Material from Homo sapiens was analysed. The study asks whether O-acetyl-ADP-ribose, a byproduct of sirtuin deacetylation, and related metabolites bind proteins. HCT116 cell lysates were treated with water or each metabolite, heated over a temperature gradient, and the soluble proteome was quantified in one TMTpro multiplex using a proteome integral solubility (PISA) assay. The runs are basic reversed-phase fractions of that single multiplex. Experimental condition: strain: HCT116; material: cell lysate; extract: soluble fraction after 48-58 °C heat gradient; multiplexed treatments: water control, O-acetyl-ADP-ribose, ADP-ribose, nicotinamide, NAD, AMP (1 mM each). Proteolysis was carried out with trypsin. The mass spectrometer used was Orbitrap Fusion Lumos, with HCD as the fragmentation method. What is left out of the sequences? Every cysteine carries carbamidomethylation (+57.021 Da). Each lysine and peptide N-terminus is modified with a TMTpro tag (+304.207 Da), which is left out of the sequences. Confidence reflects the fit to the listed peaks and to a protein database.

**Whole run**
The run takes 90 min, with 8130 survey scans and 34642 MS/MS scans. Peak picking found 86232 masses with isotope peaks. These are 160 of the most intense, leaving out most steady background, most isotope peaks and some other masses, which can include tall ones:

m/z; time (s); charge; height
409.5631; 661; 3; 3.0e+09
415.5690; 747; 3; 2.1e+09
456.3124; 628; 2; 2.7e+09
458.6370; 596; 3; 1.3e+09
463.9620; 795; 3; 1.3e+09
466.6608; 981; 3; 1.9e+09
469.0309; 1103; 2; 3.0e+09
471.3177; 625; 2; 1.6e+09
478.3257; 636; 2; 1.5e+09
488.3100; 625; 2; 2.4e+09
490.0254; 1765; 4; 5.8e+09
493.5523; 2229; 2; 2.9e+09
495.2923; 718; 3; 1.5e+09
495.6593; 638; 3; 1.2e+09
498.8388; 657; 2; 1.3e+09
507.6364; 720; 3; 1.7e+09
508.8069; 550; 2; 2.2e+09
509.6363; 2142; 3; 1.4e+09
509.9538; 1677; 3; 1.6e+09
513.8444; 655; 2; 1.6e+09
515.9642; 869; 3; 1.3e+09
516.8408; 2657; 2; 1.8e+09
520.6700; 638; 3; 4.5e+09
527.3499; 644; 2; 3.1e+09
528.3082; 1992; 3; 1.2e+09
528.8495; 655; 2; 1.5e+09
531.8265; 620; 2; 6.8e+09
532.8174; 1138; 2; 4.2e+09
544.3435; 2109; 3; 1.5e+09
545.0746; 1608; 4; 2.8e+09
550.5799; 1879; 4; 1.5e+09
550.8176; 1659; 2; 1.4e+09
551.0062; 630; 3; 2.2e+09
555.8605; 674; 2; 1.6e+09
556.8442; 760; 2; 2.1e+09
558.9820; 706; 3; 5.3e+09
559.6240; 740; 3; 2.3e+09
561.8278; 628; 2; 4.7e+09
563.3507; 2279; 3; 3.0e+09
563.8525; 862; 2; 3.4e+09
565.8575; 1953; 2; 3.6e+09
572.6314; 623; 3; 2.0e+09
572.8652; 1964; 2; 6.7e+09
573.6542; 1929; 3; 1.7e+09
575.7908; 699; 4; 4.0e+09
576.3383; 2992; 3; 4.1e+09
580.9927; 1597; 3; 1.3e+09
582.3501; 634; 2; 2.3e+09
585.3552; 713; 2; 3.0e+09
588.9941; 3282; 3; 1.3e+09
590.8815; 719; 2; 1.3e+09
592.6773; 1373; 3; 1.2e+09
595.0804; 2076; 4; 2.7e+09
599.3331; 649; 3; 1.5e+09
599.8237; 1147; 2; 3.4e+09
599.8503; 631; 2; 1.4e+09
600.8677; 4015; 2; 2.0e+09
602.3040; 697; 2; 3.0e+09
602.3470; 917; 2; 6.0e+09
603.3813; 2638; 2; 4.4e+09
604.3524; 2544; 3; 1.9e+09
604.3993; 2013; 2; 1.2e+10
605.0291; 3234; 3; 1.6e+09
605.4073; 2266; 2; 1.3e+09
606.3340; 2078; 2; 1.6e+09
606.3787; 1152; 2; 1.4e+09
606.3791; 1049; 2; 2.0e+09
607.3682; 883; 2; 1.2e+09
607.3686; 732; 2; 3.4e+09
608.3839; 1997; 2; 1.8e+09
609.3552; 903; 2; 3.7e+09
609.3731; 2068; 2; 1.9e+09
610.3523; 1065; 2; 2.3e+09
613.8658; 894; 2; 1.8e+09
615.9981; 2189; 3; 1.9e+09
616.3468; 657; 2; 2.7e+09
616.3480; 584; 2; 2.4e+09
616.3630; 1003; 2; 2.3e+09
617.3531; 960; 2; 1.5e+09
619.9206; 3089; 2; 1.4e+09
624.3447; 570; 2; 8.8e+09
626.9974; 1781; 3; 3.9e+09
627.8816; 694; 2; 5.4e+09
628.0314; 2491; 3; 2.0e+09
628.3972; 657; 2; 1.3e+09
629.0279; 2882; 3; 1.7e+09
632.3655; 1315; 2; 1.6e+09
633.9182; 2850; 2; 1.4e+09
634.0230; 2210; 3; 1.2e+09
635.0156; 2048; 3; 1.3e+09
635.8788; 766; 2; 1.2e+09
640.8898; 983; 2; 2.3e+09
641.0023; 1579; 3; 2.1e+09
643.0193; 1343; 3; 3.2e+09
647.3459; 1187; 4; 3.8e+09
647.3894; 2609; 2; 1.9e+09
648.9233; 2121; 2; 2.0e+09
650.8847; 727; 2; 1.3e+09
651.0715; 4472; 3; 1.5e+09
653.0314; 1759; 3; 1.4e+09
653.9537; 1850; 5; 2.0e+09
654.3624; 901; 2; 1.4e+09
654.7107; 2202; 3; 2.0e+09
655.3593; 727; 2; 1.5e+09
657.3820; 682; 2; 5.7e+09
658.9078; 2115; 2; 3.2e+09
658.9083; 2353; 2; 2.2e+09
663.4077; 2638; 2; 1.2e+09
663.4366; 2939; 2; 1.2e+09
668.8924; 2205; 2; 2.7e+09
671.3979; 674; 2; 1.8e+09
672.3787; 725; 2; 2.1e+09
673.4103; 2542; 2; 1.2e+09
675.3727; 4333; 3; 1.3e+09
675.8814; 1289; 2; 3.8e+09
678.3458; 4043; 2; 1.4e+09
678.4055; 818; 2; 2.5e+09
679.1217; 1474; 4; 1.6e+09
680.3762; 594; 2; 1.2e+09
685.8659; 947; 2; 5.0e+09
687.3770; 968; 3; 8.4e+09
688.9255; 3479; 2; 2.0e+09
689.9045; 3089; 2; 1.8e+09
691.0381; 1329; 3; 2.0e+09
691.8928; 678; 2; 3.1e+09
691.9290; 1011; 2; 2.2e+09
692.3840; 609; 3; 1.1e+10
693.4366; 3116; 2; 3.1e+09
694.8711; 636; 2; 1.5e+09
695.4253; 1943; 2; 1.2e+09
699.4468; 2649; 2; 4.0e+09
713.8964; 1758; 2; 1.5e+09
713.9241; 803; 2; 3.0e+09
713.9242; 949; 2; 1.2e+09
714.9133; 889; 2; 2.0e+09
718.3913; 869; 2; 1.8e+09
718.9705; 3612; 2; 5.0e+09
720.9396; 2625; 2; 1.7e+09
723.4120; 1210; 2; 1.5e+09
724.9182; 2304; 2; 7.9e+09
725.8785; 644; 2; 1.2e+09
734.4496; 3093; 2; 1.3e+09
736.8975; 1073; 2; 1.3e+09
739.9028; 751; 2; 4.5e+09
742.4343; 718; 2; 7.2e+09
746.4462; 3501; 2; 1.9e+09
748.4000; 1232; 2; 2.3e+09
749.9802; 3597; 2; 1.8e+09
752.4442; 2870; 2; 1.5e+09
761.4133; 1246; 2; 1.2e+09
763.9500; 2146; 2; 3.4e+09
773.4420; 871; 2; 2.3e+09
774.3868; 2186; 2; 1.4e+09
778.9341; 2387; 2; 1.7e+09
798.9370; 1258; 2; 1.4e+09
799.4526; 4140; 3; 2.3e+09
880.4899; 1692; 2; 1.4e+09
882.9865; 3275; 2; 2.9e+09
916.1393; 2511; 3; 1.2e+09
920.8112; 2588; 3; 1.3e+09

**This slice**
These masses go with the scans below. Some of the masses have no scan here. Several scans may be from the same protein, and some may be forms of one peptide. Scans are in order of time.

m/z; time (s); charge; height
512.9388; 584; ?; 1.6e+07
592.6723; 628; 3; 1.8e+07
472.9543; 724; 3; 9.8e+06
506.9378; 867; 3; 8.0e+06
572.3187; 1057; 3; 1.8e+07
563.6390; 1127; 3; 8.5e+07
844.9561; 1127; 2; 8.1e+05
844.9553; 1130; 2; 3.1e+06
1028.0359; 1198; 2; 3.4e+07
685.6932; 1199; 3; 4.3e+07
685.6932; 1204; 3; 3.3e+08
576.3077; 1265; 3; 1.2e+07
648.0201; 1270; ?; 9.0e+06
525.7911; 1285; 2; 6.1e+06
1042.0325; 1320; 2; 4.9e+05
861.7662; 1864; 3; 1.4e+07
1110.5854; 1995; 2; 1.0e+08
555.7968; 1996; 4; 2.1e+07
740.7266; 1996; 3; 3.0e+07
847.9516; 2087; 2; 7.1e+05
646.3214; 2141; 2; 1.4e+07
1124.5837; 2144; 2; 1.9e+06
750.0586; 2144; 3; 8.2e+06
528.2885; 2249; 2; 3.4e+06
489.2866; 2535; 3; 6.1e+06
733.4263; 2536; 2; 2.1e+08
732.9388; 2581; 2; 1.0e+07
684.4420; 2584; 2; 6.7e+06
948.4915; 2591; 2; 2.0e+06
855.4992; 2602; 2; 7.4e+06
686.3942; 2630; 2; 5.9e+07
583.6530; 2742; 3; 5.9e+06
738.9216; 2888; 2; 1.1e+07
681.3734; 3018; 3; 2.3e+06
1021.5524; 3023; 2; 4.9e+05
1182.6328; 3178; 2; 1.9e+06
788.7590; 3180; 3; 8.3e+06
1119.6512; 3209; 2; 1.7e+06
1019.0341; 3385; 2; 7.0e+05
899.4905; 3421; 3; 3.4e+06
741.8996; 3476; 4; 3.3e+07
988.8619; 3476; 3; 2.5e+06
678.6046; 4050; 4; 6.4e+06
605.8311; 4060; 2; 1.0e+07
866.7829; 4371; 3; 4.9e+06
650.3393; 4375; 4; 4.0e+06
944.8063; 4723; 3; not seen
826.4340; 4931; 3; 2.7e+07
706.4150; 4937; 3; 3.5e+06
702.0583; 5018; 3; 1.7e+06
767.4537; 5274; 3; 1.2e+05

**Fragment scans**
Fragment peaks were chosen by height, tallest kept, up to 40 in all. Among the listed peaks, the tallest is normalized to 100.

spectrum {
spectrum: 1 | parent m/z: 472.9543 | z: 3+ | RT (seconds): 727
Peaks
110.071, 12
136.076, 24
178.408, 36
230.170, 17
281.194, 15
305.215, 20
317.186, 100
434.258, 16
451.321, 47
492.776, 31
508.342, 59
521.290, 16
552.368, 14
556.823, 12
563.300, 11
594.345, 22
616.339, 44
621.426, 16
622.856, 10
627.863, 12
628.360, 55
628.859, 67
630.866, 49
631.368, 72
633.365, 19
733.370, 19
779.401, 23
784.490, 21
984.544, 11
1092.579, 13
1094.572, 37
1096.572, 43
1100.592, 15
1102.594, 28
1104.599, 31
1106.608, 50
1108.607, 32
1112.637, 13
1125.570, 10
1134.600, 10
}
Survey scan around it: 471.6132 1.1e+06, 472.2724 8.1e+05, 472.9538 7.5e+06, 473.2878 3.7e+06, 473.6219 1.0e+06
What it could be:
  RGDYLGK - 99%
From: CTP synthase 2 (CTPS2, Q9NRF8)
Marked peaks:
451.321 → y1
508.342 → y2
621.426 → y3
784.490 → y4
633.365 → b3
317.186 → b3²⁺
616.339 → b3-NH3
779.401 → b4-NH3
136.076 → Y immonium
305.215 → tag ion

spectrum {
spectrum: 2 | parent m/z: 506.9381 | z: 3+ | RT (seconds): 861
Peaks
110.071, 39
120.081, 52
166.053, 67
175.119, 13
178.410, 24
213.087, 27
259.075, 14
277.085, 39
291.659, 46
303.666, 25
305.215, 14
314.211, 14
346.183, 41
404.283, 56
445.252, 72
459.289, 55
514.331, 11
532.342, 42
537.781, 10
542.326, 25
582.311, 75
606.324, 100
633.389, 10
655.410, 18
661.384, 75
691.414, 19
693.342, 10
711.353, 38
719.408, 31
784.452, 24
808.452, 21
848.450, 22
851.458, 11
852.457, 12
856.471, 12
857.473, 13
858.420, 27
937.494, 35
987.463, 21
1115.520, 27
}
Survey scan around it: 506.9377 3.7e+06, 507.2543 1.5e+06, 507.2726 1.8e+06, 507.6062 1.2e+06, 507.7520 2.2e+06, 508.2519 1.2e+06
What it could be:
  VQEFEHVNGR - 99%
From: Chromodomain-helicase-DNA-binding protein 4 (CHD4, Q14839)
Marked peaks:
175.119 → y1
346.183 → y3
445.252 → y4
582.311 → y5
291.659 → y5²⁺
711.353 → y6
858.420 → y7
987.463 → y8
1115.520 → y9
404.283 → b1
532.342 → b2
661.384 → b3
808.452 → b4
937.494 → b5
537.781 → b6²⁺
693.342 → y6-H2O
514.331 → b2-H2O
633.389 → a3
110.071 → H immonium
120.081 → F immonium
305.215 → tag ion

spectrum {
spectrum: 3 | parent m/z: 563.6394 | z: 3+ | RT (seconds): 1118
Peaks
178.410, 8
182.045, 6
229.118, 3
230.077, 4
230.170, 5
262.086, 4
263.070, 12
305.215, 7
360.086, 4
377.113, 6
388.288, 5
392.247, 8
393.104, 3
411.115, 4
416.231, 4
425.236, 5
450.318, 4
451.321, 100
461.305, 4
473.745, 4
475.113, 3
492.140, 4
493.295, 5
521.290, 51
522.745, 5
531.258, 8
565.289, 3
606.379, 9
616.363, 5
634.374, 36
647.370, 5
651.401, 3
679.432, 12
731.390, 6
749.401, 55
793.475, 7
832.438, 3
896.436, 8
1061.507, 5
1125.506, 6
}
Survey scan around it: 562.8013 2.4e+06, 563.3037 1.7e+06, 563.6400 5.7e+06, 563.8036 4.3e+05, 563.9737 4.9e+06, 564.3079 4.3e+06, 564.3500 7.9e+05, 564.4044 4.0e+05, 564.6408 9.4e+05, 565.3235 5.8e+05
What it could be:
  SEIDM[+15.9949]NDIK - 99%
From: Annexin A1 (ANXA1, P04083)
Marked peaks:
451.321 → y1
679.432 → y3
793.475 → y4
392.247 → b1
521.290 → b2
634.374 → b3
749.401 → b4
896.436 → b5
1125.506 → b7
616.363 → b3-H2O
731.390 → b4-H2O
832.438 → b5-CH4SO
1061.507 → b7-CH4SO
493.295 → a2
606.379 → a3
229.118 → ID internal
230.077 → ND internal
262.086 → M[+15.9949]N internal
263.070 → DM[+15.9949] internal
377.113 → DM[+15.9949]N internal
492.140 → DM[+15.9949]ND internal
305.215 → tag ion

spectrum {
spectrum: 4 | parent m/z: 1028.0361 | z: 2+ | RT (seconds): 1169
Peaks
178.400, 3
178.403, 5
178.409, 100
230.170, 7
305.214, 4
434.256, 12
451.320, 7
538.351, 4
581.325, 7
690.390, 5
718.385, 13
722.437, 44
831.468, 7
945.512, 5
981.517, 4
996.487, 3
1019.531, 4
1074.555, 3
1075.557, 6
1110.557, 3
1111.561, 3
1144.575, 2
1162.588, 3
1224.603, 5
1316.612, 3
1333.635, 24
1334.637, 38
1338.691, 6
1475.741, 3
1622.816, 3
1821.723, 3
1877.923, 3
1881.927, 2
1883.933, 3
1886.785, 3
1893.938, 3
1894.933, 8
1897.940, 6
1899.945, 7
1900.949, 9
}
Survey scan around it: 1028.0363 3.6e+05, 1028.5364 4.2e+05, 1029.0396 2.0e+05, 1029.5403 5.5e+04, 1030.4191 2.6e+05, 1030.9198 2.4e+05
What it could be:
  EFHLNESGDPSSK - 99%
From: Protein SET (SET, Q01105) (or a close relative)
Marked peaks:
451.320 → y1
538.351 → y2
722.437 → y4
981.517 → y7
1110.557 → y8
1224.603 → y9
434.256 → b1
581.325 → b2
718.385 → b3
831.468 → b4
945.512 → b5
1074.555 → b6
1333.635 → b9
1316.612 → b9-NH3
690.390 → a3
1019.531 → precursor-NH3²⁺
305.214 → tag ion
1111.561 → y8 M+1
1334.637 → b9 M+1

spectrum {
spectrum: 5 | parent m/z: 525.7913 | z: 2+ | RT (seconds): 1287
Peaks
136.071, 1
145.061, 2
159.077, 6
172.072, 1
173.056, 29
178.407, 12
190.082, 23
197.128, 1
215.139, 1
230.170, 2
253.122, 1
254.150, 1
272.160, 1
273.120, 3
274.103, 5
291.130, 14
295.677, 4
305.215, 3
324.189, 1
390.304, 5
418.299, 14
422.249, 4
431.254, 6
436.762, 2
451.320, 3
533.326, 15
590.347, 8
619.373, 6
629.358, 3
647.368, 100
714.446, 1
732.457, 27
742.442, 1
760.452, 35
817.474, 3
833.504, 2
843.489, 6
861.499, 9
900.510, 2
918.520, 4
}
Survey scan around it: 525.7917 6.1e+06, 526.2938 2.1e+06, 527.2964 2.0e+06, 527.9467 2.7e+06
What it could be:
  IDGGITGN - 99%
From: Chromodomain-helicase-DNA-binding protein 4 (CHD4, Q14839)
Marked peaks:
190.082 → y2
291.130 → y3
418.299 → b1
533.326 → b2
590.347 → b3
647.368 → b4
760.452 → b5
861.499 → b6
918.520 → b7
172.072 → y2-H2O
173.056 → y2-NH3
273.120 → y3-H2O
274.103 → y3-NH3
629.358 → b4-H2O
742.442 → b5-H2O
843.489 → b6-H2O
900.510 → b7-H2O
390.304 → a1
619.373 → a4
732.457 → a5
833.504 → a6
159.077 → TG internal
197.128 → IT-H2O internal
215.139 → IT internal
254.150 → GIT-H2O internal
272.160 → GIT internal
305.215 → tag ion

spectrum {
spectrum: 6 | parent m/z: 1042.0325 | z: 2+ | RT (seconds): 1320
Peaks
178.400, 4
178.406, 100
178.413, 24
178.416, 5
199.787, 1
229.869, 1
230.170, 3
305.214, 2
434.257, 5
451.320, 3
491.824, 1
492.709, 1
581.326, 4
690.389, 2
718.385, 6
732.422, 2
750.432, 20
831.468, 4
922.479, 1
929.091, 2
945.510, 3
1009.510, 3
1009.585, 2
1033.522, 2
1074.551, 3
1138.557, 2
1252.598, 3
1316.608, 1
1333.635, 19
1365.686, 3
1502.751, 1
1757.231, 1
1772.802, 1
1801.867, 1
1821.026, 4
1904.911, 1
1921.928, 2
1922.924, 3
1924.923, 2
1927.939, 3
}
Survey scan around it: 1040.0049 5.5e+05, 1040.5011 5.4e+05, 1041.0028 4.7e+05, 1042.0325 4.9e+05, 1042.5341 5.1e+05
What it could be:
  EFHLNESGDPS[+27.9949]SK - 45%
  EFHLNESGDPSS[+27.9949]K - 45%
The doubt is over which residue is modified.
From: Protein SET (SET, Q01105) (or a close relative)
Marked peaks for the first candidate:
451.320 → y1
750.432 → y4
922.479 → y6
1009.510 → y7
1138.557 → y8
1252.598 → y9
1365.686 → y10
1502.751 → y11
434.257 → b1
581.326 → b2
718.385 → b3
831.468 → b4
945.510 → b5
1074.551 → b6
1333.635 → b9
732.422 → y4-H2O
1316.608 → b9-NH3
690.389 → a3
1033.522 → precursor-NH3²⁺
305.214 → tag ion

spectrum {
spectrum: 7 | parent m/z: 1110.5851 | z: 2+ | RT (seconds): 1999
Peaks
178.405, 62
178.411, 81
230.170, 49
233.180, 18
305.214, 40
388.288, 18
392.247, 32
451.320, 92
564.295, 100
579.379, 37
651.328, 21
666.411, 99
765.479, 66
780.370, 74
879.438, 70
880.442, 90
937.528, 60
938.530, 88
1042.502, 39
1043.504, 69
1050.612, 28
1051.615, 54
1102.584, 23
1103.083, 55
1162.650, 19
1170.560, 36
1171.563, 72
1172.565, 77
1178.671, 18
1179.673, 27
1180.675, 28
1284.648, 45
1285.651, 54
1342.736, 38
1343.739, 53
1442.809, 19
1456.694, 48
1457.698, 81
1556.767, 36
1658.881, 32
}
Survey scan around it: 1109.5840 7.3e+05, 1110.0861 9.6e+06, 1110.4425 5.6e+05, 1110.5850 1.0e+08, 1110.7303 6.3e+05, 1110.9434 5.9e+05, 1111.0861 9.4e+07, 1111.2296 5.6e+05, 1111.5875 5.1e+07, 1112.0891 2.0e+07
What it could be:
  SGDSEVYQLGDVSQK - 99%
From: Single-stranded DNA-binding protein, mitochondrial (SSBP1, Q04837)
Marked peaks:
451.320 → y1
579.379 → y2
666.411 → y3
765.479 → y4
937.528 → y6
1050.612 → y7
1178.671 → y8
392.247 → b1
564.295 → b3
651.328 → b4
780.370 → b5
879.438 → b6
1042.502 → b7
1170.560 → b8
305.214 → tag ion

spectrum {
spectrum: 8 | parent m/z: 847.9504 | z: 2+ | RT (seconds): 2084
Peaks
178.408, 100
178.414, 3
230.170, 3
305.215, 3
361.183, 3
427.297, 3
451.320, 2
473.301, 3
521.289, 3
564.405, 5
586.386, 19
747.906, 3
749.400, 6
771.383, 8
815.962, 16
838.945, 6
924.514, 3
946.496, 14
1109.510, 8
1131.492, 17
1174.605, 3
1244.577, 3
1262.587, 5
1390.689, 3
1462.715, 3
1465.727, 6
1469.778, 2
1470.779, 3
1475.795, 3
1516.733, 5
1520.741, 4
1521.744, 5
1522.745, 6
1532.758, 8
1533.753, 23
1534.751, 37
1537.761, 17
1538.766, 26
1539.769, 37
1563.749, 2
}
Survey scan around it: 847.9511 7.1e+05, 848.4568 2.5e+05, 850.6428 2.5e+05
What it could be:
  SEIDMNDIK with a sodium ion in place of a proton (+21.982 Da) (unlocalised) - 40%
From: Annexin A1 (ANXA1, P04083), if the peptide is right
Marked peaks:
451.320 → y1
564.405 → y2
924.514 → y5
1174.605 → y7
521.289 → b2
771.383 → b4
1131.492 → b7
1244.577 → b8
838.945 → precursor-H2O²⁺
305.215 → tag ion

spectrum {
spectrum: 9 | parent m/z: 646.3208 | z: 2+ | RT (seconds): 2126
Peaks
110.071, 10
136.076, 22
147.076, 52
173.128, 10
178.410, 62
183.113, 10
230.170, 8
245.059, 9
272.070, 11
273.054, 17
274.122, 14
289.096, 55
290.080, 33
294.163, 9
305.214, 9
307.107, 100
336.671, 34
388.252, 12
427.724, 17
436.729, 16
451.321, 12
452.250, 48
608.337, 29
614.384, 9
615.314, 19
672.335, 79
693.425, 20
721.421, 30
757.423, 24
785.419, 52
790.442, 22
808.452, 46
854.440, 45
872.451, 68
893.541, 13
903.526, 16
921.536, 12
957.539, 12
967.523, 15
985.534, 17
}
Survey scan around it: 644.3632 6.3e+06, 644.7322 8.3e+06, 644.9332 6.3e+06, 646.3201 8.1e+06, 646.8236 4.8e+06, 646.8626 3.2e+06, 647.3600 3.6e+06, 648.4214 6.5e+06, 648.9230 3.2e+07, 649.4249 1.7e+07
What it could be:
  M[+15.9949]YGISLCQ - 99%
From: Annexin A1 (ANXA1, P04083)
Marked peaks:
147.076 → y1
307.107 → y2
452.250 → b1
615.314 → b2
672.335 → b3
785.419 → b4
872.451 → b5
985.534 → b6
289.096 → y2-H2O
290.080 → y2-NH3
608.337 → b3-CH4SO
721.421 → b4-CH4SO
808.452 → b5-CH4SO
854.440 → b5-H2O
921.536 → b6-CH4SO
967.523 → b6-H2O
757.423 → a4
957.539 → a6
274.122 → LC internal
136.076 → Y immonium
305.214 → tag ion

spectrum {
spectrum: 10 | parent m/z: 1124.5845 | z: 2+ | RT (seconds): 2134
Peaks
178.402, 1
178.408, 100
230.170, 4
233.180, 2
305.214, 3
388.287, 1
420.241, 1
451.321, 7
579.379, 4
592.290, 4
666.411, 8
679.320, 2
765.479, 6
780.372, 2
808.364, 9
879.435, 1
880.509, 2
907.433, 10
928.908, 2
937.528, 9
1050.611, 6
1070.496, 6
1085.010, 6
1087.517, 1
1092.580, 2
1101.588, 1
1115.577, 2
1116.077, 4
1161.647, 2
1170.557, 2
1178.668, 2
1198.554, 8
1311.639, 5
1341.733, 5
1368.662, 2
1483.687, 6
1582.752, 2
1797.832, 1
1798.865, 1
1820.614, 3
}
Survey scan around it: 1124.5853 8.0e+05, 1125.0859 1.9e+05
Compared with scan 7, the neutral mass is about 28.00 Da heavier. The peaks in common include scan 7's y1, y2, y3, y4, y6, y7 and y8. Moved by the same mass: scan 7's b1 to 420.241, b3 to 592.290, b4 to 679.320, b5 to 808.364, b6 to 907.433.
What it could be:
  S[+27.9949]GDSEVYQLGDVSQK - 90%
From: Single-stranded DNA-binding protein, mitochondrial (SSBP1, Q04837)
Marked peaks:
451.321 → y1
579.379 → y2
666.411 → y3
765.479 → y4
880.509 → y5
937.528 → y6
1050.611 → y7
1178.668 → y8
1341.733 → y9
420.241 → b1
592.290 → b3
679.320 → b4
808.364 → b5
907.433 → b6
1070.496 → b7
1198.554 → b8
1311.639 → b9
1368.662 → b10
1483.687 → b11
1582.752 → b12
1797.832 → b14
1161.647 → y8-NH3
780.372 → a5
879.435 → a6
1170.557 → a8
1115.577 → precursor-H2O²⁺
1116.077 → precursor-NH3²⁺
305.214 → tag ion

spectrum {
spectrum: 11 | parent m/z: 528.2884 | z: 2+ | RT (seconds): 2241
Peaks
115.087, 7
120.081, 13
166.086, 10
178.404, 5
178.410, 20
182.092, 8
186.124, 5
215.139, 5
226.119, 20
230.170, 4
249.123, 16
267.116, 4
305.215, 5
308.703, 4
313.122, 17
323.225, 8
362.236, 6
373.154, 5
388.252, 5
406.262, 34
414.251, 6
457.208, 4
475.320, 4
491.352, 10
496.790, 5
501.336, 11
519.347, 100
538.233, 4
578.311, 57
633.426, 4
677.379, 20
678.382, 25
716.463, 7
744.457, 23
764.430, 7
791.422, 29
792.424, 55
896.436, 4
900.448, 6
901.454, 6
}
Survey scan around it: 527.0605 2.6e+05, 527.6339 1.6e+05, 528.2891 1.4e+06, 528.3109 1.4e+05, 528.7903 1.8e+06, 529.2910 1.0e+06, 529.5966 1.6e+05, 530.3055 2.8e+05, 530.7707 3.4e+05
What it could be:
  GTDVNVF - 95%
From: Annexin A1 (ANXA1, P04083)
Marked peaks:
166.086 → y1
362.236 → b1
578.311 → b3
677.379 → b4
791.422 → b5
120.081 → F immonium
305.215 → tag ion

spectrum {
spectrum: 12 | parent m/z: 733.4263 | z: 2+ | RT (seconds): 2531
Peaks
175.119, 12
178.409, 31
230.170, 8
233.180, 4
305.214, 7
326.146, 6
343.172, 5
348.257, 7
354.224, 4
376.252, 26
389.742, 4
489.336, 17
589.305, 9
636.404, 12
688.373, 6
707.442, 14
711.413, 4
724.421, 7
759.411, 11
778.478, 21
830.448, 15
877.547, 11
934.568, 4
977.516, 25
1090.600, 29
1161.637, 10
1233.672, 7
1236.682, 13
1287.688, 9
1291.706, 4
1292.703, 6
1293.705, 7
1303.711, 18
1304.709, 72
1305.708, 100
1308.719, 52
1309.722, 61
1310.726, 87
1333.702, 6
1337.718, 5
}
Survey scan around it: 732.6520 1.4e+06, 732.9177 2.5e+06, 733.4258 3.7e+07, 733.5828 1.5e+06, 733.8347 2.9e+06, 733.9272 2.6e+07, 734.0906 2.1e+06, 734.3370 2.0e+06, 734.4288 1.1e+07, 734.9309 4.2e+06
What it could be:
  ALFAAVGTAGQR - 99%
From: Alpha-aminoadipic semialdehyde dehydrogenase (ALDH7A1, P49419)
Marked peaks:
175.119 → y1
589.305 → y6
688.373 → y7
759.411 → y8
830.448 → y9
977.516 → y10
1090.600 → y11
376.252 → b1
489.336 → b2
636.404 → b3
707.442 → b4
778.478 → b5
877.547 → b6
934.568 → b7
343.172 → y3-NH3
348.257 → a1
724.421 → precursor-H2O²⁺
305.214 → tag ion

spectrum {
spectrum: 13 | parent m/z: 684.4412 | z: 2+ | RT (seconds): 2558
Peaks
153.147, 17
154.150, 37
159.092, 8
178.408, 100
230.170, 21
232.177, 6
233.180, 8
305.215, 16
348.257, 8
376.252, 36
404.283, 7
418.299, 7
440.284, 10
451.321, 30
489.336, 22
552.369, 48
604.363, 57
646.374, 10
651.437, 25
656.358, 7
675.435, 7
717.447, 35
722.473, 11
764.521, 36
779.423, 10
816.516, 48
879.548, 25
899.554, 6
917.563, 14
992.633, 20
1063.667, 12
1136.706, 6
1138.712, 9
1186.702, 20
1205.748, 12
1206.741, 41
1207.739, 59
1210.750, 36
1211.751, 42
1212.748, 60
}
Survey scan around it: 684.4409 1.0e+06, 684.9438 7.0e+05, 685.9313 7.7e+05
What it could be:
  AIDLVTK - 99%
From: Vacuolar protein sorting-associated protein 4A (VPS4A, Q9UN37)
Marked peaks:
451.321 → y1
552.369 → y2
651.437 → y3
764.521 → y4
879.548 → y5
992.633 → y6
376.252 → b1
489.336 → b2
604.363 → b3
717.447 → b4
816.516 → b5
917.563 → b6
899.554 → b6-H2O
348.257 → a1
675.435 → precursor-H2O²⁺
305.215 → tag ion

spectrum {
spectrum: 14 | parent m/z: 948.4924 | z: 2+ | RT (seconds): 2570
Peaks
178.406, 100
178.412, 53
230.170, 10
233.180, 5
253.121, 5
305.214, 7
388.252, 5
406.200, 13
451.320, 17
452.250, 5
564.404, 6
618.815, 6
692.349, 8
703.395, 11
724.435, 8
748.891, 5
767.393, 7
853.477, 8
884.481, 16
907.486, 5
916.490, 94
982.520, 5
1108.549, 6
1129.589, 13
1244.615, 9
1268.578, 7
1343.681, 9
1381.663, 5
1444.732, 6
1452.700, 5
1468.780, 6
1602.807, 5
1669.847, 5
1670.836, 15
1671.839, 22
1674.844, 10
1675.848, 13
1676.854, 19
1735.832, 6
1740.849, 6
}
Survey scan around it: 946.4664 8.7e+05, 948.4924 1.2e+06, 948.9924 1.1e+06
What it could be:
  M[+15.9949]TVDFEECLK - 99%
From: Arf-GAP with coiled-coil, ANK repeat and PH domain-containing protein 2 (ACAP2, Q15057)
Marked peaks:
451.320 → y1
564.404 → y2
724.435 → y3
853.477 → y4
982.520 → y5
1129.589 → y6
1244.615 → y7
1343.681 → y8
1444.732 → y9
452.250 → b1
767.393 → b4
703.395 → b4-CH4SO
1108.549 → b7-CH4SO
1268.578 → b8-CH4SO
1381.663 → b9-CH4SO
916.490 → precursor-CH4SO²⁺
305.214 → tag ion

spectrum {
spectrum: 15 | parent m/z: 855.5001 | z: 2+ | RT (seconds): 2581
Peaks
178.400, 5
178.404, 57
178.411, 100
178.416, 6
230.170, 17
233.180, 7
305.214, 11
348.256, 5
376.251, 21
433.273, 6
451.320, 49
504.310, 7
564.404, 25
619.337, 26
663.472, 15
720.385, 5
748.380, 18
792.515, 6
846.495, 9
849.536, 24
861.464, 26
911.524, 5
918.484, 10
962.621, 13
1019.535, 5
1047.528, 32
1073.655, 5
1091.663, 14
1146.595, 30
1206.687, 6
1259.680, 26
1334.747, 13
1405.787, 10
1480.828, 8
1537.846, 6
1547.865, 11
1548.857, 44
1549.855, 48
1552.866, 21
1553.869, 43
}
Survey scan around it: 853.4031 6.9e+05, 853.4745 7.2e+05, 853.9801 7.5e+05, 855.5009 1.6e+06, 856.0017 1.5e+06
What it could be:
  AGADELGEVIK - 99%
From: Protein SET (SET, Q01105)
Marked peaks:
451.320 → y1
564.404 → y2
663.472 → y3
792.515 → y4
849.536 → y5
962.621 → y6
1091.663 → y7
1206.687 → y8
1334.747 → y10
376.251 → b1
433.273 → b2
504.310 → b3
619.337 → b4
748.380 → b5
861.464 → b6
918.484 → b7
1047.528 → b8
1146.595 → b9
1259.680 → b10
1073.655 → y7-H2O
348.256 → a1
720.385 → a5
1019.535 → a8
846.495 → precursor-H2O²⁺
305.214 → tag ion

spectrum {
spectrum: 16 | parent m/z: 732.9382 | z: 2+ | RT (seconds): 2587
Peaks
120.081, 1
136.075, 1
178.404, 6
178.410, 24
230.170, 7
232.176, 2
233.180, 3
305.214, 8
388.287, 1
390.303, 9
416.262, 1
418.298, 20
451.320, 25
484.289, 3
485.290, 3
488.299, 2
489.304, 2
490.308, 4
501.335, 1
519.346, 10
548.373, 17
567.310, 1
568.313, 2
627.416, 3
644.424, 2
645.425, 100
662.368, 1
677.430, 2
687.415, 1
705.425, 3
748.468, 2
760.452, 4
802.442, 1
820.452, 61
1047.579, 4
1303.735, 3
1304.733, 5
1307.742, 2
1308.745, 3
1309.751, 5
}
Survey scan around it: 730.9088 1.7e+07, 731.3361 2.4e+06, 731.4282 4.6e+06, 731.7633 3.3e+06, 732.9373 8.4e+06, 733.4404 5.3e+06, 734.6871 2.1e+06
What it could be:
  ITWDPPK - 55%
  LTWDPPK - 40%
The I/L forms fit the peaks equally well.
From: Fibronectin type-III domain-containing protein 3A (FNDC3A, Q9Y2H6) (or a close relative)
Marked peaks for the first candidate:
451.320 → y1
548.373 → y2
645.425 → y3
760.452 → y4
1047.579 → y6
418.298 → b1
519.346 → b2
705.425 → b3
820.452 → b4
627.416 → y3-H2O
501.335 → b2-H2O
687.415 → b3-H2O
802.442 → b4-H2O
390.303 → a1
677.430 → a3
305.214 → tag ion

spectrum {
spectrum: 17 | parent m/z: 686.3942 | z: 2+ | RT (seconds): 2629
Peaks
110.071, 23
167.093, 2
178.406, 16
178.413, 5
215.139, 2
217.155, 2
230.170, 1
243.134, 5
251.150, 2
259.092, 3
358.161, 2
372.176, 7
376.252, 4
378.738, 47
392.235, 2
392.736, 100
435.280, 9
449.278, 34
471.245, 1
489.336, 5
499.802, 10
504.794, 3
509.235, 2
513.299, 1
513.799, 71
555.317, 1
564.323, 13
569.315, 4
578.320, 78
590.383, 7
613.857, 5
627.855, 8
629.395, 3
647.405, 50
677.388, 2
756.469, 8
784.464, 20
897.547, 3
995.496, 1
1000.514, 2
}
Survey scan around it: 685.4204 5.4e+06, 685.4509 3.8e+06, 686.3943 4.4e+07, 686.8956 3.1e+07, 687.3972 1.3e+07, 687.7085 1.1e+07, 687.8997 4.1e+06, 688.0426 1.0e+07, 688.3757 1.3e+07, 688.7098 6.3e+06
What it could be:
  ALTGHLEEVV - 99%
From: Annexin A1 (ANXA1, P04083)
Marked peaks:
217.155 → y2
376.252 → b1
489.336 → b2
590.383 → b3
647.405 → b4
784.464 → b5
392.736 → b5²⁺
897.547 → b6
449.278 → b6²⁺
513.799 → b7²⁺
578.320 → b8²⁺
627.855 → b9²⁺
629.395 → b4-H2O
504.794 → b7-H2O²⁺
569.315 → b8-H2O²⁺
756.469 → a5
677.388 → precursor-H2O²⁺
215.139 → LT internal
243.134 → LE internal
251.150 → HL internal
259.092 → EE internal
358.161 → EEV internal
372.176 → LEE internal
471.245 → LEEV internal
509.235 → HLEE internal
110.071 → H immonium

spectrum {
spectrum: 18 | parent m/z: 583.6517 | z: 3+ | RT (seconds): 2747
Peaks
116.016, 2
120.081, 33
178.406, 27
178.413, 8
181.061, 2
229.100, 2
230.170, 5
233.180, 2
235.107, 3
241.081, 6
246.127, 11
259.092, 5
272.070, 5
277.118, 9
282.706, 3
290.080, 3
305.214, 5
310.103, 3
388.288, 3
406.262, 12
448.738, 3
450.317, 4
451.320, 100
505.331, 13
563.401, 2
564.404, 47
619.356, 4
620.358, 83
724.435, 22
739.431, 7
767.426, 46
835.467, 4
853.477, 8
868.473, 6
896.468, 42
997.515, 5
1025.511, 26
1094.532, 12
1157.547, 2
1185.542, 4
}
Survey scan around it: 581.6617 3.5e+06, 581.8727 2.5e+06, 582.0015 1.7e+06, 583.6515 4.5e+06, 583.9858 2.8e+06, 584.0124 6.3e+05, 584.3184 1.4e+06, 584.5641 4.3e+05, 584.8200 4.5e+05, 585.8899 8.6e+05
Relative to scan 14, this peptide measures about 147.04 Da lighter. Shared peaks include that scan's y1, y2, y3 and y4. Shifted by that mass: scan 14's b4 to 620.358 (b3 here).
What it could be:
  TVDFEECLK - 99%
From: Arf-GAP with coiled-coil, ANK repeat and PH domain-containing protein 2 (ACAP2, Q15057)
Marked peaks:
451.320 → y1
564.404 → y2
282.706 → y2²⁺
724.435 → y3
853.477 → y4
406.262 → b1
505.331 → b2
620.358 → b3
767.426 → b4
896.468 → b5
1025.511 → b6
1185.542 → b7
835.467 → y4-H2O
739.431 → a4
868.473 → a5
997.515 → a6
1157.547 → a7
241.081 → EE-H2O internal
259.092 → EE internal
272.070 → EC-H2O internal
277.118 → FE internal
290.080 → EC internal
120.081 → F immonium
305.214 → tag ion

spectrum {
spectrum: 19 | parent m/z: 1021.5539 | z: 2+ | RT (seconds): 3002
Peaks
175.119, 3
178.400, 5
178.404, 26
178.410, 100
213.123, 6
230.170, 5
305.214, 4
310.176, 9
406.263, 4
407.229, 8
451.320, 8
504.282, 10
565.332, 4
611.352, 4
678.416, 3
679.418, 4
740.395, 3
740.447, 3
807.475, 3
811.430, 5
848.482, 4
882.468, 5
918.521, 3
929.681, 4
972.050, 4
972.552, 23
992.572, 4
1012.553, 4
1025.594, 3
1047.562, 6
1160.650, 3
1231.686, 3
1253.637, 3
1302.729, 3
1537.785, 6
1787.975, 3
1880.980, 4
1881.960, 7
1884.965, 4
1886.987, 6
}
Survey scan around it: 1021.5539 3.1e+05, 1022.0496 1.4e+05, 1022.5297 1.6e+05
What it could be:
  TVGNIEELAAECK - 99%
From: Dehydrogenase/reductase SDR family member 11 (DHRS11, Q6UWP2)
Marked peaks:
451.320 → y1
611.352 → y2
740.395 → y3
811.430 → y4
882.468 → y5
1253.637 → y8
1537.785 → y11
406.263 → b1
918.521 → b6
1047.562 → b7
1160.650 → b8
1231.686 → b9
1302.729 → b10
1012.553 → precursor-H2O²⁺
305.214 → tag ion

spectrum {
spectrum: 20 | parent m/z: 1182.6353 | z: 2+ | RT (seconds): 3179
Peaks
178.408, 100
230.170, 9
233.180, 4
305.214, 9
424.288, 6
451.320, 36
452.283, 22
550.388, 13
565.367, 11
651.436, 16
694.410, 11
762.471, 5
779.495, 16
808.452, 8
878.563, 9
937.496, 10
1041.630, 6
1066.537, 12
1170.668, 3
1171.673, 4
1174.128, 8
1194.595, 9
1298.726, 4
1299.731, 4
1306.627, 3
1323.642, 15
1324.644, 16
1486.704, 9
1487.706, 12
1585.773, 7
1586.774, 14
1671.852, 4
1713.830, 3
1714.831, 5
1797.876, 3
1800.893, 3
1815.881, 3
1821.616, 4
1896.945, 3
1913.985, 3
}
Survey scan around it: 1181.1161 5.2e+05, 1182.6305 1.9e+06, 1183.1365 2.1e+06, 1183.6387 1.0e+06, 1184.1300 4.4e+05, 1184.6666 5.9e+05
What it could be:
  FIENEEQEYVQTVK - 99%
From: Annexin A1 (ANXA1, P04083)
Marked peaks:
451.320 → y1
550.388 → y2
651.436 → y3
779.495 → y4
878.563 → y5
1041.630 → y6
1170.668 → y7
1298.726 → y8
452.283 → b1
565.367 → b2
694.410 → b3
808.452 → b4
937.496 → b5
1066.537 → b6
1194.595 → b7
1323.642 → b8
1486.704 → b9
1585.773 → b10
1713.830 → b11
762.471 → y4-NH3
424.288 → a1
1174.128 → precursor-NH3²⁺
305.214 → tag ion
1299.731 → y8 M+1
1324.644 → b8 M+1
1487.706 → b9 M+1
1714.831 → b11 M+1

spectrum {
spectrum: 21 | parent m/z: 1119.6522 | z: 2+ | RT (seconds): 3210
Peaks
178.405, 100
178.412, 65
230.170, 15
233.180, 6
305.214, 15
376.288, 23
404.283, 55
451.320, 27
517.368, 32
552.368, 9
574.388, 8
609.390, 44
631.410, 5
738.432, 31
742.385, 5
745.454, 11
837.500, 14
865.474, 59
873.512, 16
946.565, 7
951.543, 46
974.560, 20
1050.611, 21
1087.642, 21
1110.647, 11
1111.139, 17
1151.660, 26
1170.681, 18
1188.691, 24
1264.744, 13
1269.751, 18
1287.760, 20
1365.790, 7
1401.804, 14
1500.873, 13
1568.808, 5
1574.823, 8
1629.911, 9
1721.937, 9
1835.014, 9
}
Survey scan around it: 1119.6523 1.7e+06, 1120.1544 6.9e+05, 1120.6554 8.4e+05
What it could be:
  VLGGNQTLTVNVEGTK - 99%
From: Nucleoporin p54 (NUP54, Q7Z3B4)
Marked peaks:
451.320 → y1
552.368 → y2
609.390 → y3
738.432 → y4
837.500 → y5
951.543 → y6
1050.611 → y7
1151.660 → y8
1264.744 → y9
1365.790 → y10
1721.937 → y14
1835.014 → y15
404.283 → b1
517.368 → b2
574.388 → b3
631.410 → b4
745.454 → b5
873.512 → b6
974.560 → b7
1087.642 → b8
1188.691 → b9
1287.760 → b10
1401.804 → b11
1500.873 → b12
1629.911 → b13
1170.681 → b9-H2O
1269.751 → b10-H2O
376.288 → a1
946.565 → a7
1110.647 → precursor-H2O²⁺
1111.139 → precursor-NH3²⁺
305.214 → tag ion

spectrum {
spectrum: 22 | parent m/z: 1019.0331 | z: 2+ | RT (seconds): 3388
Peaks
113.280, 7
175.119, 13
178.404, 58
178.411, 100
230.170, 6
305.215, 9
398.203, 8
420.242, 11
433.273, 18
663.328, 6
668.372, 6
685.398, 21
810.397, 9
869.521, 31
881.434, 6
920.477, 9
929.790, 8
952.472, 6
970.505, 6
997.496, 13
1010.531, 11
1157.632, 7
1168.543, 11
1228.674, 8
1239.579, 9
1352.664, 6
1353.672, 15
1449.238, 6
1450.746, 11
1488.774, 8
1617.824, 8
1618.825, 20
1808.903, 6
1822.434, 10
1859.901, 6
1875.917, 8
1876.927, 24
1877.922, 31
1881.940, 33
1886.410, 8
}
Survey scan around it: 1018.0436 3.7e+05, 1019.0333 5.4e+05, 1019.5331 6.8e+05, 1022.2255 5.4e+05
What it could be:
  DENFAATDAIPSNVLR - 99%
From: M-phase phosphoprotein 8 (MPHOSPH8, Q99549)
Marked peaks:
175.119 → y1
685.398 → y6
869.521 → y8
1488.774 → y14
1617.824 → y15
420.242 → b1
663.328 → b3
810.397 → b4
881.434 → b5
952.472 → b6
1168.543 → b8
1239.579 → b9
1352.664 → b10
668.372 → y6-NH3
398.203 → PSNV internal
305.215 → tag ion

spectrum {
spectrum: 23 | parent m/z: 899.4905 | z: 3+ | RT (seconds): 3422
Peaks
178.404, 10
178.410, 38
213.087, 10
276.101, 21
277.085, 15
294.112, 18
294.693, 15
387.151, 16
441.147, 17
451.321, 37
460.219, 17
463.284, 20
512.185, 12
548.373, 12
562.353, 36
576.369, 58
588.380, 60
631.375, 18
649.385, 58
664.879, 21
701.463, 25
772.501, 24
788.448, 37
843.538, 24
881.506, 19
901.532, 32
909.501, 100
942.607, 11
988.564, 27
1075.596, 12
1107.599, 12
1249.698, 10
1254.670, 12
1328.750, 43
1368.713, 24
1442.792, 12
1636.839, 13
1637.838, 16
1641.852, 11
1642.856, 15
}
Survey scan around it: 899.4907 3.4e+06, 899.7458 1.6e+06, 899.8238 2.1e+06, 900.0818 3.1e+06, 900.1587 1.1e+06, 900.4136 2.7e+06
What it could be:
  SAVSPYPTFNPSSDVAALHK - 99%
From: Annexin A1 (ANXA1, P04083)
Marked peaks:
451.321 → y1
588.380 → y2
294.693 → y2²⁺
701.463 → y3
772.501 → y4
843.538 → y5
942.607 → y6
1328.750 → y10
664.879 → y10²⁺
1442.792 → y11
463.284 → b2
562.353 → b3
649.385 → b4
909.501 → b6
1107.599 → b8
1254.670 → b9
1368.713 → b10
631.375 → b4-H2O
881.506 → a6
387.151 → PSSD internal
460.219 → PTFN internal

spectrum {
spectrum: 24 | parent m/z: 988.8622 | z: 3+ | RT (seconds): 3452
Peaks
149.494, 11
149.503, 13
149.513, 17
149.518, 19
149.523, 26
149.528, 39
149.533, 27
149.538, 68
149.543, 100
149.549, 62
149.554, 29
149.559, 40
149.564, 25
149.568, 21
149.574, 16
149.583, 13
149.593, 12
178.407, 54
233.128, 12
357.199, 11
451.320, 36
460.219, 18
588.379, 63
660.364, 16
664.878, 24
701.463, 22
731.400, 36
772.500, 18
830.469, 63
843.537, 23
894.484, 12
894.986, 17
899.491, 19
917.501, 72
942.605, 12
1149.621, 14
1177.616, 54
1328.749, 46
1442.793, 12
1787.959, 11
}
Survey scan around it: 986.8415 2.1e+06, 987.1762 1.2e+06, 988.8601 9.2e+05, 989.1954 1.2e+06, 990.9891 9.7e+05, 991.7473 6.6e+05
Against scan 23, the neutral mass is about 268.12 Da heavier. Shared peaks include that scan's y2, y3, y4, y5, y6, y10, y10²⁺ and y11. Shifted by that mass: scan 23's b2 to 731.400 (b6 here), b3 to 830.469 (b7 here), b4 to 917.501 (b8 here), b6 to 1177.616 (b10 here).
What it could be:
  GGPGSAVSPYPTFNPSSDVAALHK - 99%
From: Annexin A1 (ANXA1, P04083)
Marked peaks:
451.320 → y1
588.379 → y2
701.463 → y3
772.500 → y4
843.537 → y5
942.605 → y6
1328.749 → y10
664.878 → y10²⁺
1442.793 → y11
1787.959 → y14
894.484 → y14²⁺
660.364 → b5
731.400 → b6
830.469 → b7
917.501 → b8
1177.616 → b10
899.491 → b8-H2O
1149.621 → a10
460.219 → PTFN internal
894.986 → y14²⁺ M+1

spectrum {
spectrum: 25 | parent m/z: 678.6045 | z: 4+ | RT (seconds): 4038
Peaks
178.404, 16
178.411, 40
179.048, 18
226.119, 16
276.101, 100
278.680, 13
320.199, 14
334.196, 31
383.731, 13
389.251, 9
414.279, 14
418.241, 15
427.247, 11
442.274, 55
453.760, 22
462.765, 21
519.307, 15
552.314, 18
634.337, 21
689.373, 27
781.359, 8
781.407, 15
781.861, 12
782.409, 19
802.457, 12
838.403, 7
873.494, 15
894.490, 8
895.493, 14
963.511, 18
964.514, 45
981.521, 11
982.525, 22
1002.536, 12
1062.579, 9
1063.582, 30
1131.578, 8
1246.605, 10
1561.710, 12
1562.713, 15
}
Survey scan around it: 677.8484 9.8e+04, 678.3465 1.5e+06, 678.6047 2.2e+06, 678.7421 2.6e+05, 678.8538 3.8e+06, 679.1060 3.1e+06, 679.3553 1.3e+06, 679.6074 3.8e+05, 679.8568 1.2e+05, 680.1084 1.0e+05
What it could be:
  HPQVSALLGEEDEEALHYLTR - 99%
From: Protein SET (SET, Q01105)
Marked peaks:
389.251 → y3
552.314 → y4
689.373 → y5
802.457 → y6
873.494 → y7
1002.536 → y8
1131.578 → y9
1246.605 → y10
1561.710 → y13
781.359 → y13²⁺
442.274 → b1
334.196 → b3²⁺
383.731 → b4²⁺
427.247 → b5²⁺
462.765 → b6²⁺
519.307 → b7²⁺
418.241 → b5-H2O²⁺
453.760 → b6-H2O²⁺
782.409 → b12-NH3²⁺
414.279 → a1
226.119 → PQ internal
781.861 → y13²⁺ M+1
1562.713 → y13 M+1

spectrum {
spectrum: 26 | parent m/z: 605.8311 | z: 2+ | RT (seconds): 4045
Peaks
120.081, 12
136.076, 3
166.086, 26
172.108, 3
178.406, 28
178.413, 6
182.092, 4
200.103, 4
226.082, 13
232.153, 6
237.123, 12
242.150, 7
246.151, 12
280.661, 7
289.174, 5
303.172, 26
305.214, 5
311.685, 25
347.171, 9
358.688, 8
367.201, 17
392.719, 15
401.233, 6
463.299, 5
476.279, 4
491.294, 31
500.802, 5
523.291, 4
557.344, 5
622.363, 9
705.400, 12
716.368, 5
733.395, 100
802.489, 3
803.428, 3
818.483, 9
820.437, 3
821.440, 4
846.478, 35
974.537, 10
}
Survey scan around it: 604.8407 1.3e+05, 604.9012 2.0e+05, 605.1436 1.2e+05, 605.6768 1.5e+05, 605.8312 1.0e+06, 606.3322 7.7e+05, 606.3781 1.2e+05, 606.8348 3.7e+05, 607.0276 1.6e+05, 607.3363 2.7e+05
What it could be:
  WNQLQAF - 98%
From: Nucleoporin p54 (NUP54, Q7Z3B4)
Marked peaks:
166.086 → y1
237.123 → y2
491.294 → b1
733.395 → b3
846.478 → b4
974.537 → b5
347.171 → y3-H2O
716.368 → b3-NH3
463.299 → a1
705.400 → a3
818.483 → a4
172.108 → QA-CO internal
200.103 → QA internal
242.150 → QL internal
120.081 → F immonium
305.214 → tag ion

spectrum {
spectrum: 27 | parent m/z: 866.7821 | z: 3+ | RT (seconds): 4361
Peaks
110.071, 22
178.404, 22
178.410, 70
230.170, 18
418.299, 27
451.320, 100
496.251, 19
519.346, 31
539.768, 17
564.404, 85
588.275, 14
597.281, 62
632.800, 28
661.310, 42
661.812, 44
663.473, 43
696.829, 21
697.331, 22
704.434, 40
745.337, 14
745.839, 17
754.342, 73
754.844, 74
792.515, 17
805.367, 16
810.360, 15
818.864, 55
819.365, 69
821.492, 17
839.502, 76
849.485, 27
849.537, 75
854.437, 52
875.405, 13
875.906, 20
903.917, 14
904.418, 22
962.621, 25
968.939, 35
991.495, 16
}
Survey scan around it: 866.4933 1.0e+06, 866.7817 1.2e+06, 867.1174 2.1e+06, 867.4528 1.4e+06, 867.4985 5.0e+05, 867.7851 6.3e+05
Relative to scan 15, the neutral mass is about 888.34 Da heavier. Shared peaks include scan 15's y1, y2, y3, y4, y5 and y6.
What it could be:
  WFTDHSDAGADELGEVIK - 99%
From: Protein SET (SET, Q01105)
Marked peaks:
451.320 → y1
564.404 → y2
663.473 → y3
792.515 → y4
849.537 → y5
962.621 → y6
854.437 → b4
991.495 → b5
496.251 → b5²⁺
539.768 → b6²⁺
597.281 → b7²⁺
632.800 → b8²⁺
661.310 → b9²⁺
696.829 → b10²⁺
754.342 → b11²⁺
818.864 → b12²⁺
875.405 → b13²⁺
903.917 → b14²⁺
588.275 → b7-H2O²⁺
745.337 → b11-H2O²⁺
110.071 → H immonium
661.812 → b9²⁺ M+1
697.331 → b10²⁺ M+1
745.839 → b11-H2O²⁺ M+1
754.844 → b11²⁺ M+1
819.365 → b12²⁺ M+1
875.906 → b13²⁺ M+1
904.418 → b14²⁺ M+1

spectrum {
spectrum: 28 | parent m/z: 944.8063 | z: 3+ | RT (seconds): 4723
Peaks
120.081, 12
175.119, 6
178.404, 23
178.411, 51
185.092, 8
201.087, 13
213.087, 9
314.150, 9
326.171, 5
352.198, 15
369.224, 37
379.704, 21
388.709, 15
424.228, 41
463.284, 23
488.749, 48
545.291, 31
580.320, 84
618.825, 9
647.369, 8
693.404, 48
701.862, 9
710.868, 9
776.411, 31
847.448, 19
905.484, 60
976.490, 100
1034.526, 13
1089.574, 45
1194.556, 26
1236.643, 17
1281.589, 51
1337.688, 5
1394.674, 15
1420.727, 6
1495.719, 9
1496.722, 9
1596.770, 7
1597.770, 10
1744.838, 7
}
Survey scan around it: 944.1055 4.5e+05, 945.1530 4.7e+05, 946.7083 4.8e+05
What it could be:
  GTPSEAEIFTTLSCEPDIPNPPR - 99%
From: Fibronectin type-III domain-containing protein 3A (FNDC3A, Q9Y2H6)
Marked peaks:
175.119 → y1
369.224 → y3
580.320 → y5
693.404 → y6
905.484 → y8
1034.526 → y9
1194.556 → y10
1281.589 → y11
1394.674 → y12
1495.719 → y13
1596.770 → y14
463.284 → b2
647.369 → b4
776.411 → b5
847.448 → b6
976.490 → b7
1089.574 → b8
1236.643 → b9
1337.688 → b10
352.198 → y3-NH3
1420.727 → b11-H2O
185.092 → PS internal
201.087 → EA internal
213.087 → PD internal
326.171 → PDI internal
120.081 → F immonium
1496.722 → y13 M+1
1597.770 → y14 M+1

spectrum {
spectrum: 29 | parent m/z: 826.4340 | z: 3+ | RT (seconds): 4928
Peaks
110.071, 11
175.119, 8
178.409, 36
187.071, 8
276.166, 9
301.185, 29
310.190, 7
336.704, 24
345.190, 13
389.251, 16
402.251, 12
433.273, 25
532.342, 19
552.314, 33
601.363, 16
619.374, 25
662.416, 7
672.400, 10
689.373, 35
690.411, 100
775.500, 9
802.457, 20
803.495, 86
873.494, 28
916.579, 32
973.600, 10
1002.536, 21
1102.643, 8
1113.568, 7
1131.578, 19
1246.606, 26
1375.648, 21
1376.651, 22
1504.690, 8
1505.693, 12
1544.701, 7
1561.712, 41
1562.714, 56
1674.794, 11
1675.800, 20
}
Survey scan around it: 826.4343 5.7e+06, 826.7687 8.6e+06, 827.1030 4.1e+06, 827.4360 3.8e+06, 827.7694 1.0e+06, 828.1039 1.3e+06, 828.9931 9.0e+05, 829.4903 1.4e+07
Compared with scan 25, this peptide measures about 234.11 Da lighter. The peaks in common include scan 25's y4, y5, y6, y7, y8, y9, y10 and y13.
What it could be:
  QVSALLGEEDEEALHYLTR - 99%
From: Protein SET (SET, Q01105)
Marked peaks:
175.119 → y1
276.166 → y2
389.251 → y3
552.314 → y4
689.373 → y5
345.190 → y5²⁺
802.457 → y6
873.494 → y7
1002.536 → y8
1131.578 → y9
1246.606 → y10
1375.648 → y11
1504.690 → y12
1561.712 → y13
1674.794 → y14
433.273 → b1
532.342 → b2
619.374 → b3
690.411 → b4
803.495 → b5
916.579 → b6
973.600 → b7
1102.643 → b8
1113.568 → y9-H2O
601.363 → b3-H2O
672.400 → b4-H2O
662.416 → a4
775.500 → a5
187.071 → GE internal
110.071 → H immonium
1376.651 → y11 M+1
1505.693 → y12 M+1
1562.714 → y13 M+1
1675.800 → y14 M+1

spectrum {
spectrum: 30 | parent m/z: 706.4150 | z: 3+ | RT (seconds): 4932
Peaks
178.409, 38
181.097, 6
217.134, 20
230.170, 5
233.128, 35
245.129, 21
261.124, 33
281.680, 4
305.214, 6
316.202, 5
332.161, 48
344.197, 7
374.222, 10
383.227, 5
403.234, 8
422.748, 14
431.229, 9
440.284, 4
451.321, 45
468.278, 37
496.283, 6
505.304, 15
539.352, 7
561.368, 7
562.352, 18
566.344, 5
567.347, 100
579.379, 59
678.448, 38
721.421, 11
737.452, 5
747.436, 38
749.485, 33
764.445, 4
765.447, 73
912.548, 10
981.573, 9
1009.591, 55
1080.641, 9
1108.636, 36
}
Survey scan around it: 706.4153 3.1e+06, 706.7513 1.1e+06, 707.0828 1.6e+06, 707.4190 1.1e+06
What it could be:
  YVPTPFVPYAVQK - 99%
From: Glucose 1,6-bisphosphate synthase (PGM2L1, Q6PCE3)
Marked peaks:
451.321 → y1
579.379 → y2
678.448 → y3
749.485 → y4
912.548 → y5
1009.591 → y6
505.304 → y6²⁺
468.278 → b1
567.347 → b2
765.447 → b4
1108.636 → b7
561.368 → y2-H2O
562.352 → y2-NH3
281.680 → y2-NH3²⁺
747.436 → b4-H2O
440.284 → a1
539.352 → a2
737.452 → a4
1080.641 → a7
217.134 → PF-CO internal
233.128 → PY-CO internal
245.129 → PF internal
261.124 → PY internal
332.161 → PYA internal
344.197 → PFV internal
431.229 → VPYA internal
305.214 → tag ion

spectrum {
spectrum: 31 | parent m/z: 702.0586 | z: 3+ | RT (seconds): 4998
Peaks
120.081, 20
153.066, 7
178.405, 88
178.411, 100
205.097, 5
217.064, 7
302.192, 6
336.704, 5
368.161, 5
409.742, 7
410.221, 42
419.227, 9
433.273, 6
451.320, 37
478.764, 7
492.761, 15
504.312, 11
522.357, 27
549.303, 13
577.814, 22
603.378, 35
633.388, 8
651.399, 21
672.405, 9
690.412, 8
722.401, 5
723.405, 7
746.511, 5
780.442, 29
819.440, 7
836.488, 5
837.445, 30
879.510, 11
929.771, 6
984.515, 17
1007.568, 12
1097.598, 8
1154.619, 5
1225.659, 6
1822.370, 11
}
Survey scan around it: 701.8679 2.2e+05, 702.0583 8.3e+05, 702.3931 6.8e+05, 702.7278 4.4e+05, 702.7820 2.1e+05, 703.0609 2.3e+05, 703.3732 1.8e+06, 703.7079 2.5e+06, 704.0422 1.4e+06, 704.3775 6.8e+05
What it could be:
  QAVSM[+15.9949]FLGAVEEAK - 99%
From: Alpha-aminoadipic semialdehyde dehydrogenase (ALDH7A1, P49419)
Marked peaks:
451.320 → y1
522.357 → y2
651.399 → y3
780.442 → y4
879.510 → y5
1007.568 → y7
433.273 → b1
504.312 → b2
603.378 → b3
690.412 → b4
837.445 → b5
984.515 → b6
1097.598 → b7
1154.619 → b8
1225.659 → b9
633.388 → y3-H2O
672.405 → b4-H2O
819.440 → b5-H2O
120.081 → F immonium

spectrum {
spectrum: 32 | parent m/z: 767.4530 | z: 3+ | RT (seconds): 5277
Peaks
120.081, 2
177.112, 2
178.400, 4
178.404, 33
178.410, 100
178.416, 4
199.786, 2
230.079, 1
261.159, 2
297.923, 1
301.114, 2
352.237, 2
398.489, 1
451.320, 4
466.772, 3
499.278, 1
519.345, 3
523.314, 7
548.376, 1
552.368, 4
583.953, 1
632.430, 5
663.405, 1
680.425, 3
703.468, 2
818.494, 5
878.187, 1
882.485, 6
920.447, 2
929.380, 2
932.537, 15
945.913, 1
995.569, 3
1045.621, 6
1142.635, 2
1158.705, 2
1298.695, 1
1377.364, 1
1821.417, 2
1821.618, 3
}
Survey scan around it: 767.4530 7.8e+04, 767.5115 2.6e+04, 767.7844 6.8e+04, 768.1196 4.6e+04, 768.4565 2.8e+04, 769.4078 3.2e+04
What it could be:
  TIIADNIIFLSDQTK - 99%
From: Single-stranded DNA-binding protein, mitochondrial (SSBP1, Q04837)
Marked peaks:
451.320 → y1
552.368 → y2
680.425 → y3
882.485 → y5
995.569 → y6
1142.635 → y7
519.345 → b2
632.430 → b3
703.468 → b4
818.494 → b5
932.537 → b6
1045.621 → b7
1158.705 → b8
663.405 → y3-NH3
301.114 → ADN internal
120.081 → F immonium

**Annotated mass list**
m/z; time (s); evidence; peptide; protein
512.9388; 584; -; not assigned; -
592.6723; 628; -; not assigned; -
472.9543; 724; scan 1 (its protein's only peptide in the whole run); RGDYLGK; CTPS2 (rests on one peptide)
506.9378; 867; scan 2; VQEFEHVNGR; CHD4
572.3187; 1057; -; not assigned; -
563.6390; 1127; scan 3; SEIDM[+15.9949]NDIK; ANXA1
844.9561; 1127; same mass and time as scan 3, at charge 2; SEIDM[+15.9949]NDIK; ANXA1
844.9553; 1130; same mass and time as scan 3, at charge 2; SEIDM[+15.9949]NDIK; ANXA1
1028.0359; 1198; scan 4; EFHLNESGDPSSK; SET (or a close relative)
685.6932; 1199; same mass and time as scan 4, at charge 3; EFHLNESGDPSSK; SET (or a close relative)
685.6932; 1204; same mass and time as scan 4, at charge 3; EFHLNESGDPSSK; SET (or a close relative)
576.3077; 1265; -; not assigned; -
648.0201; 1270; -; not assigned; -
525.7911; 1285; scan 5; IDGGITGN; CHD4
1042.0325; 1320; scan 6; EFHLNESGDPS[+27.9949]SK (site uncertain); SET (or a close relative)
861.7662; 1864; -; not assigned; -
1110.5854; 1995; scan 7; SGDSEVYQLGDVSQK; SSBP1
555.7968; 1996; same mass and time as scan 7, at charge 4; SGDSEVYQLGDVSQK; SSBP1
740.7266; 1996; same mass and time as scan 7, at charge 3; SGDSEVYQLGDVSQK; SSBP1
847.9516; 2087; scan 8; SEIDMNDIK and a sodium ion in place of a proton (+21.982 Da), position not fixed by the fragments (only a guess); ANXA1, if the peptide is right
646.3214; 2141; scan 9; M[+15.9949]YGISLCQ; ANXA1
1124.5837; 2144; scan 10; S[+27.9949]GDSEVYQLGDVSQK; SSBP1
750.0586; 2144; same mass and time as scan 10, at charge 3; S[+27.9949]GDSEVYQLGDVSQK; SSBP1
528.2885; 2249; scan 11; GTDVNVF; ANXA1
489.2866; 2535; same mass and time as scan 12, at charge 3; ALFAAVGTAGQR; ALDH7A1
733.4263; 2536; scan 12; ALFAAVGTAGQR; ALDH7A1
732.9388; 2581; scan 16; ITWDPPK (I or L uncertain); FNDC3A (or a close relative)
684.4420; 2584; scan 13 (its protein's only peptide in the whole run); AIDLVTK; VPS4A (rests on one peptide)
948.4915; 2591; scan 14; M[+15.9949]TVDFEECLK; ACAP2
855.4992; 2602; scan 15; AGADELGEVIK; SET
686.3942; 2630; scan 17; ALTGHLEEVV; ANXA1
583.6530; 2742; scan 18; TVDFEECLK; ACAP2
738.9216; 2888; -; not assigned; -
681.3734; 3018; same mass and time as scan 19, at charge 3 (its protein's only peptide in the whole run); TVGNIEELAAECK; DHRS11 (rests on one peptide)
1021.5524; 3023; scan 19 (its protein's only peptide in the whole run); TVGNIEELAAECK; DHRS11 (rests on one peptide)
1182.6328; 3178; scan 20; FIENEEQEYVQTVK; ANXA1
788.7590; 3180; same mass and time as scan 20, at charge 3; FIENEEQEYVQTVK; ANXA1
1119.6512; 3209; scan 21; VLGGNQTLTVNVEGTK; NUP54
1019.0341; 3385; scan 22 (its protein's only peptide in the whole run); DENFAATDAIPSNVLR; MPHOSPH8 (rests on one peptide)
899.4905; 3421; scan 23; SAVSPYPTFNPSSDVAALHK; ANXA1
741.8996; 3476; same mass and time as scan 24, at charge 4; GGPGSAVSPYPTFNPSSDVAALHK; ANXA1
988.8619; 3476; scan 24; GGPGSAVSPYPTFNPSSDVAALHK; ANXA1
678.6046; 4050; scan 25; HPQVSALLGEEDEEALHYLTR; SET
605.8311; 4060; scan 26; WNQLQAF; NUP54
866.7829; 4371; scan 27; WFTDHSDAGADELGEVIK; SET
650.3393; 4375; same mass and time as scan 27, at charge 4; WFTDHSDAGADELGEVIK; SET
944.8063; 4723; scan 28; GTPSEAEIFTTLSCEPDIPNPPR; FNDC3A
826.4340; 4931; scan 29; QVSALLGEEDEEALHYLTR; SET
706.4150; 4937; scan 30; YVPTPFVPYAVQK; PGM2L1
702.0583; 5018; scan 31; QAVSM[+15.9949]FLGAVEEAK; ALDH7A1
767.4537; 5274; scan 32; TIIADNIIFLSDQTK; SSBP1

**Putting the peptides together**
- Scans 2 and 5: 2 peptides of Chromodomain-helicase-DNA-binding protein 4 (CHD4, Q14839). These scans cover residues 1096-1103 and 1506-1515 of its 1912 residues.
- Scans 3, 9, 11, 17, 20, 23 and 24: 7 peptides of Annexin A1 (ANXA1, P04083). These scans cover residues 13-26, 30-53, 99-108, 215-221, 304-312 and 318-325 of its 346 residues. Scan 8 may belong here too.
- Scans 4, 6, 15, 25, 27 and 29: 5 peptides of Protein SET (SET, Q01105). These scans cover residues 102-122, 155-167 and 205-222 of its 290 residues. 1 of the peptides could also come from a close relative.
- Scans 7, 10 and 32: 2 peptides of Single-stranded DNA-binding protein, mitochondrial (SSBP1, Q04837). These scans cover residues 67-81 and 131-145 of its 148 residues.
- Scans 12 and 31: 2 peptides of Alpha-aminoadipic semialdehyde dehydrogenase (ALDH7A1, P49419). These scans cover residues 318-329 and 376-389 of its 539 residues.
- Scans 14 and 18: 2 peptides of Arf-GAP with coiled-coil, ANK repeat and PH domain-containing protein 2 (ACAP2, Q15057). These scans cover residues 3-12 of its 778 residues.
- Scans 16 and 28: 2 peptides of Fibronectin type-III domain-containing protein 3A (FNDC3A, Q9Y2H6). These scans cover residues 356-378 and 583-589 of its 1198 residues. 1 of the peptides could also come from a close relative.
- Scans 21 and 26: 2 peptides of Nucleoporin p54 (NUP54, Q7Z3B4). These scans cover residues 141-147 and 216-231 of its 507 residues.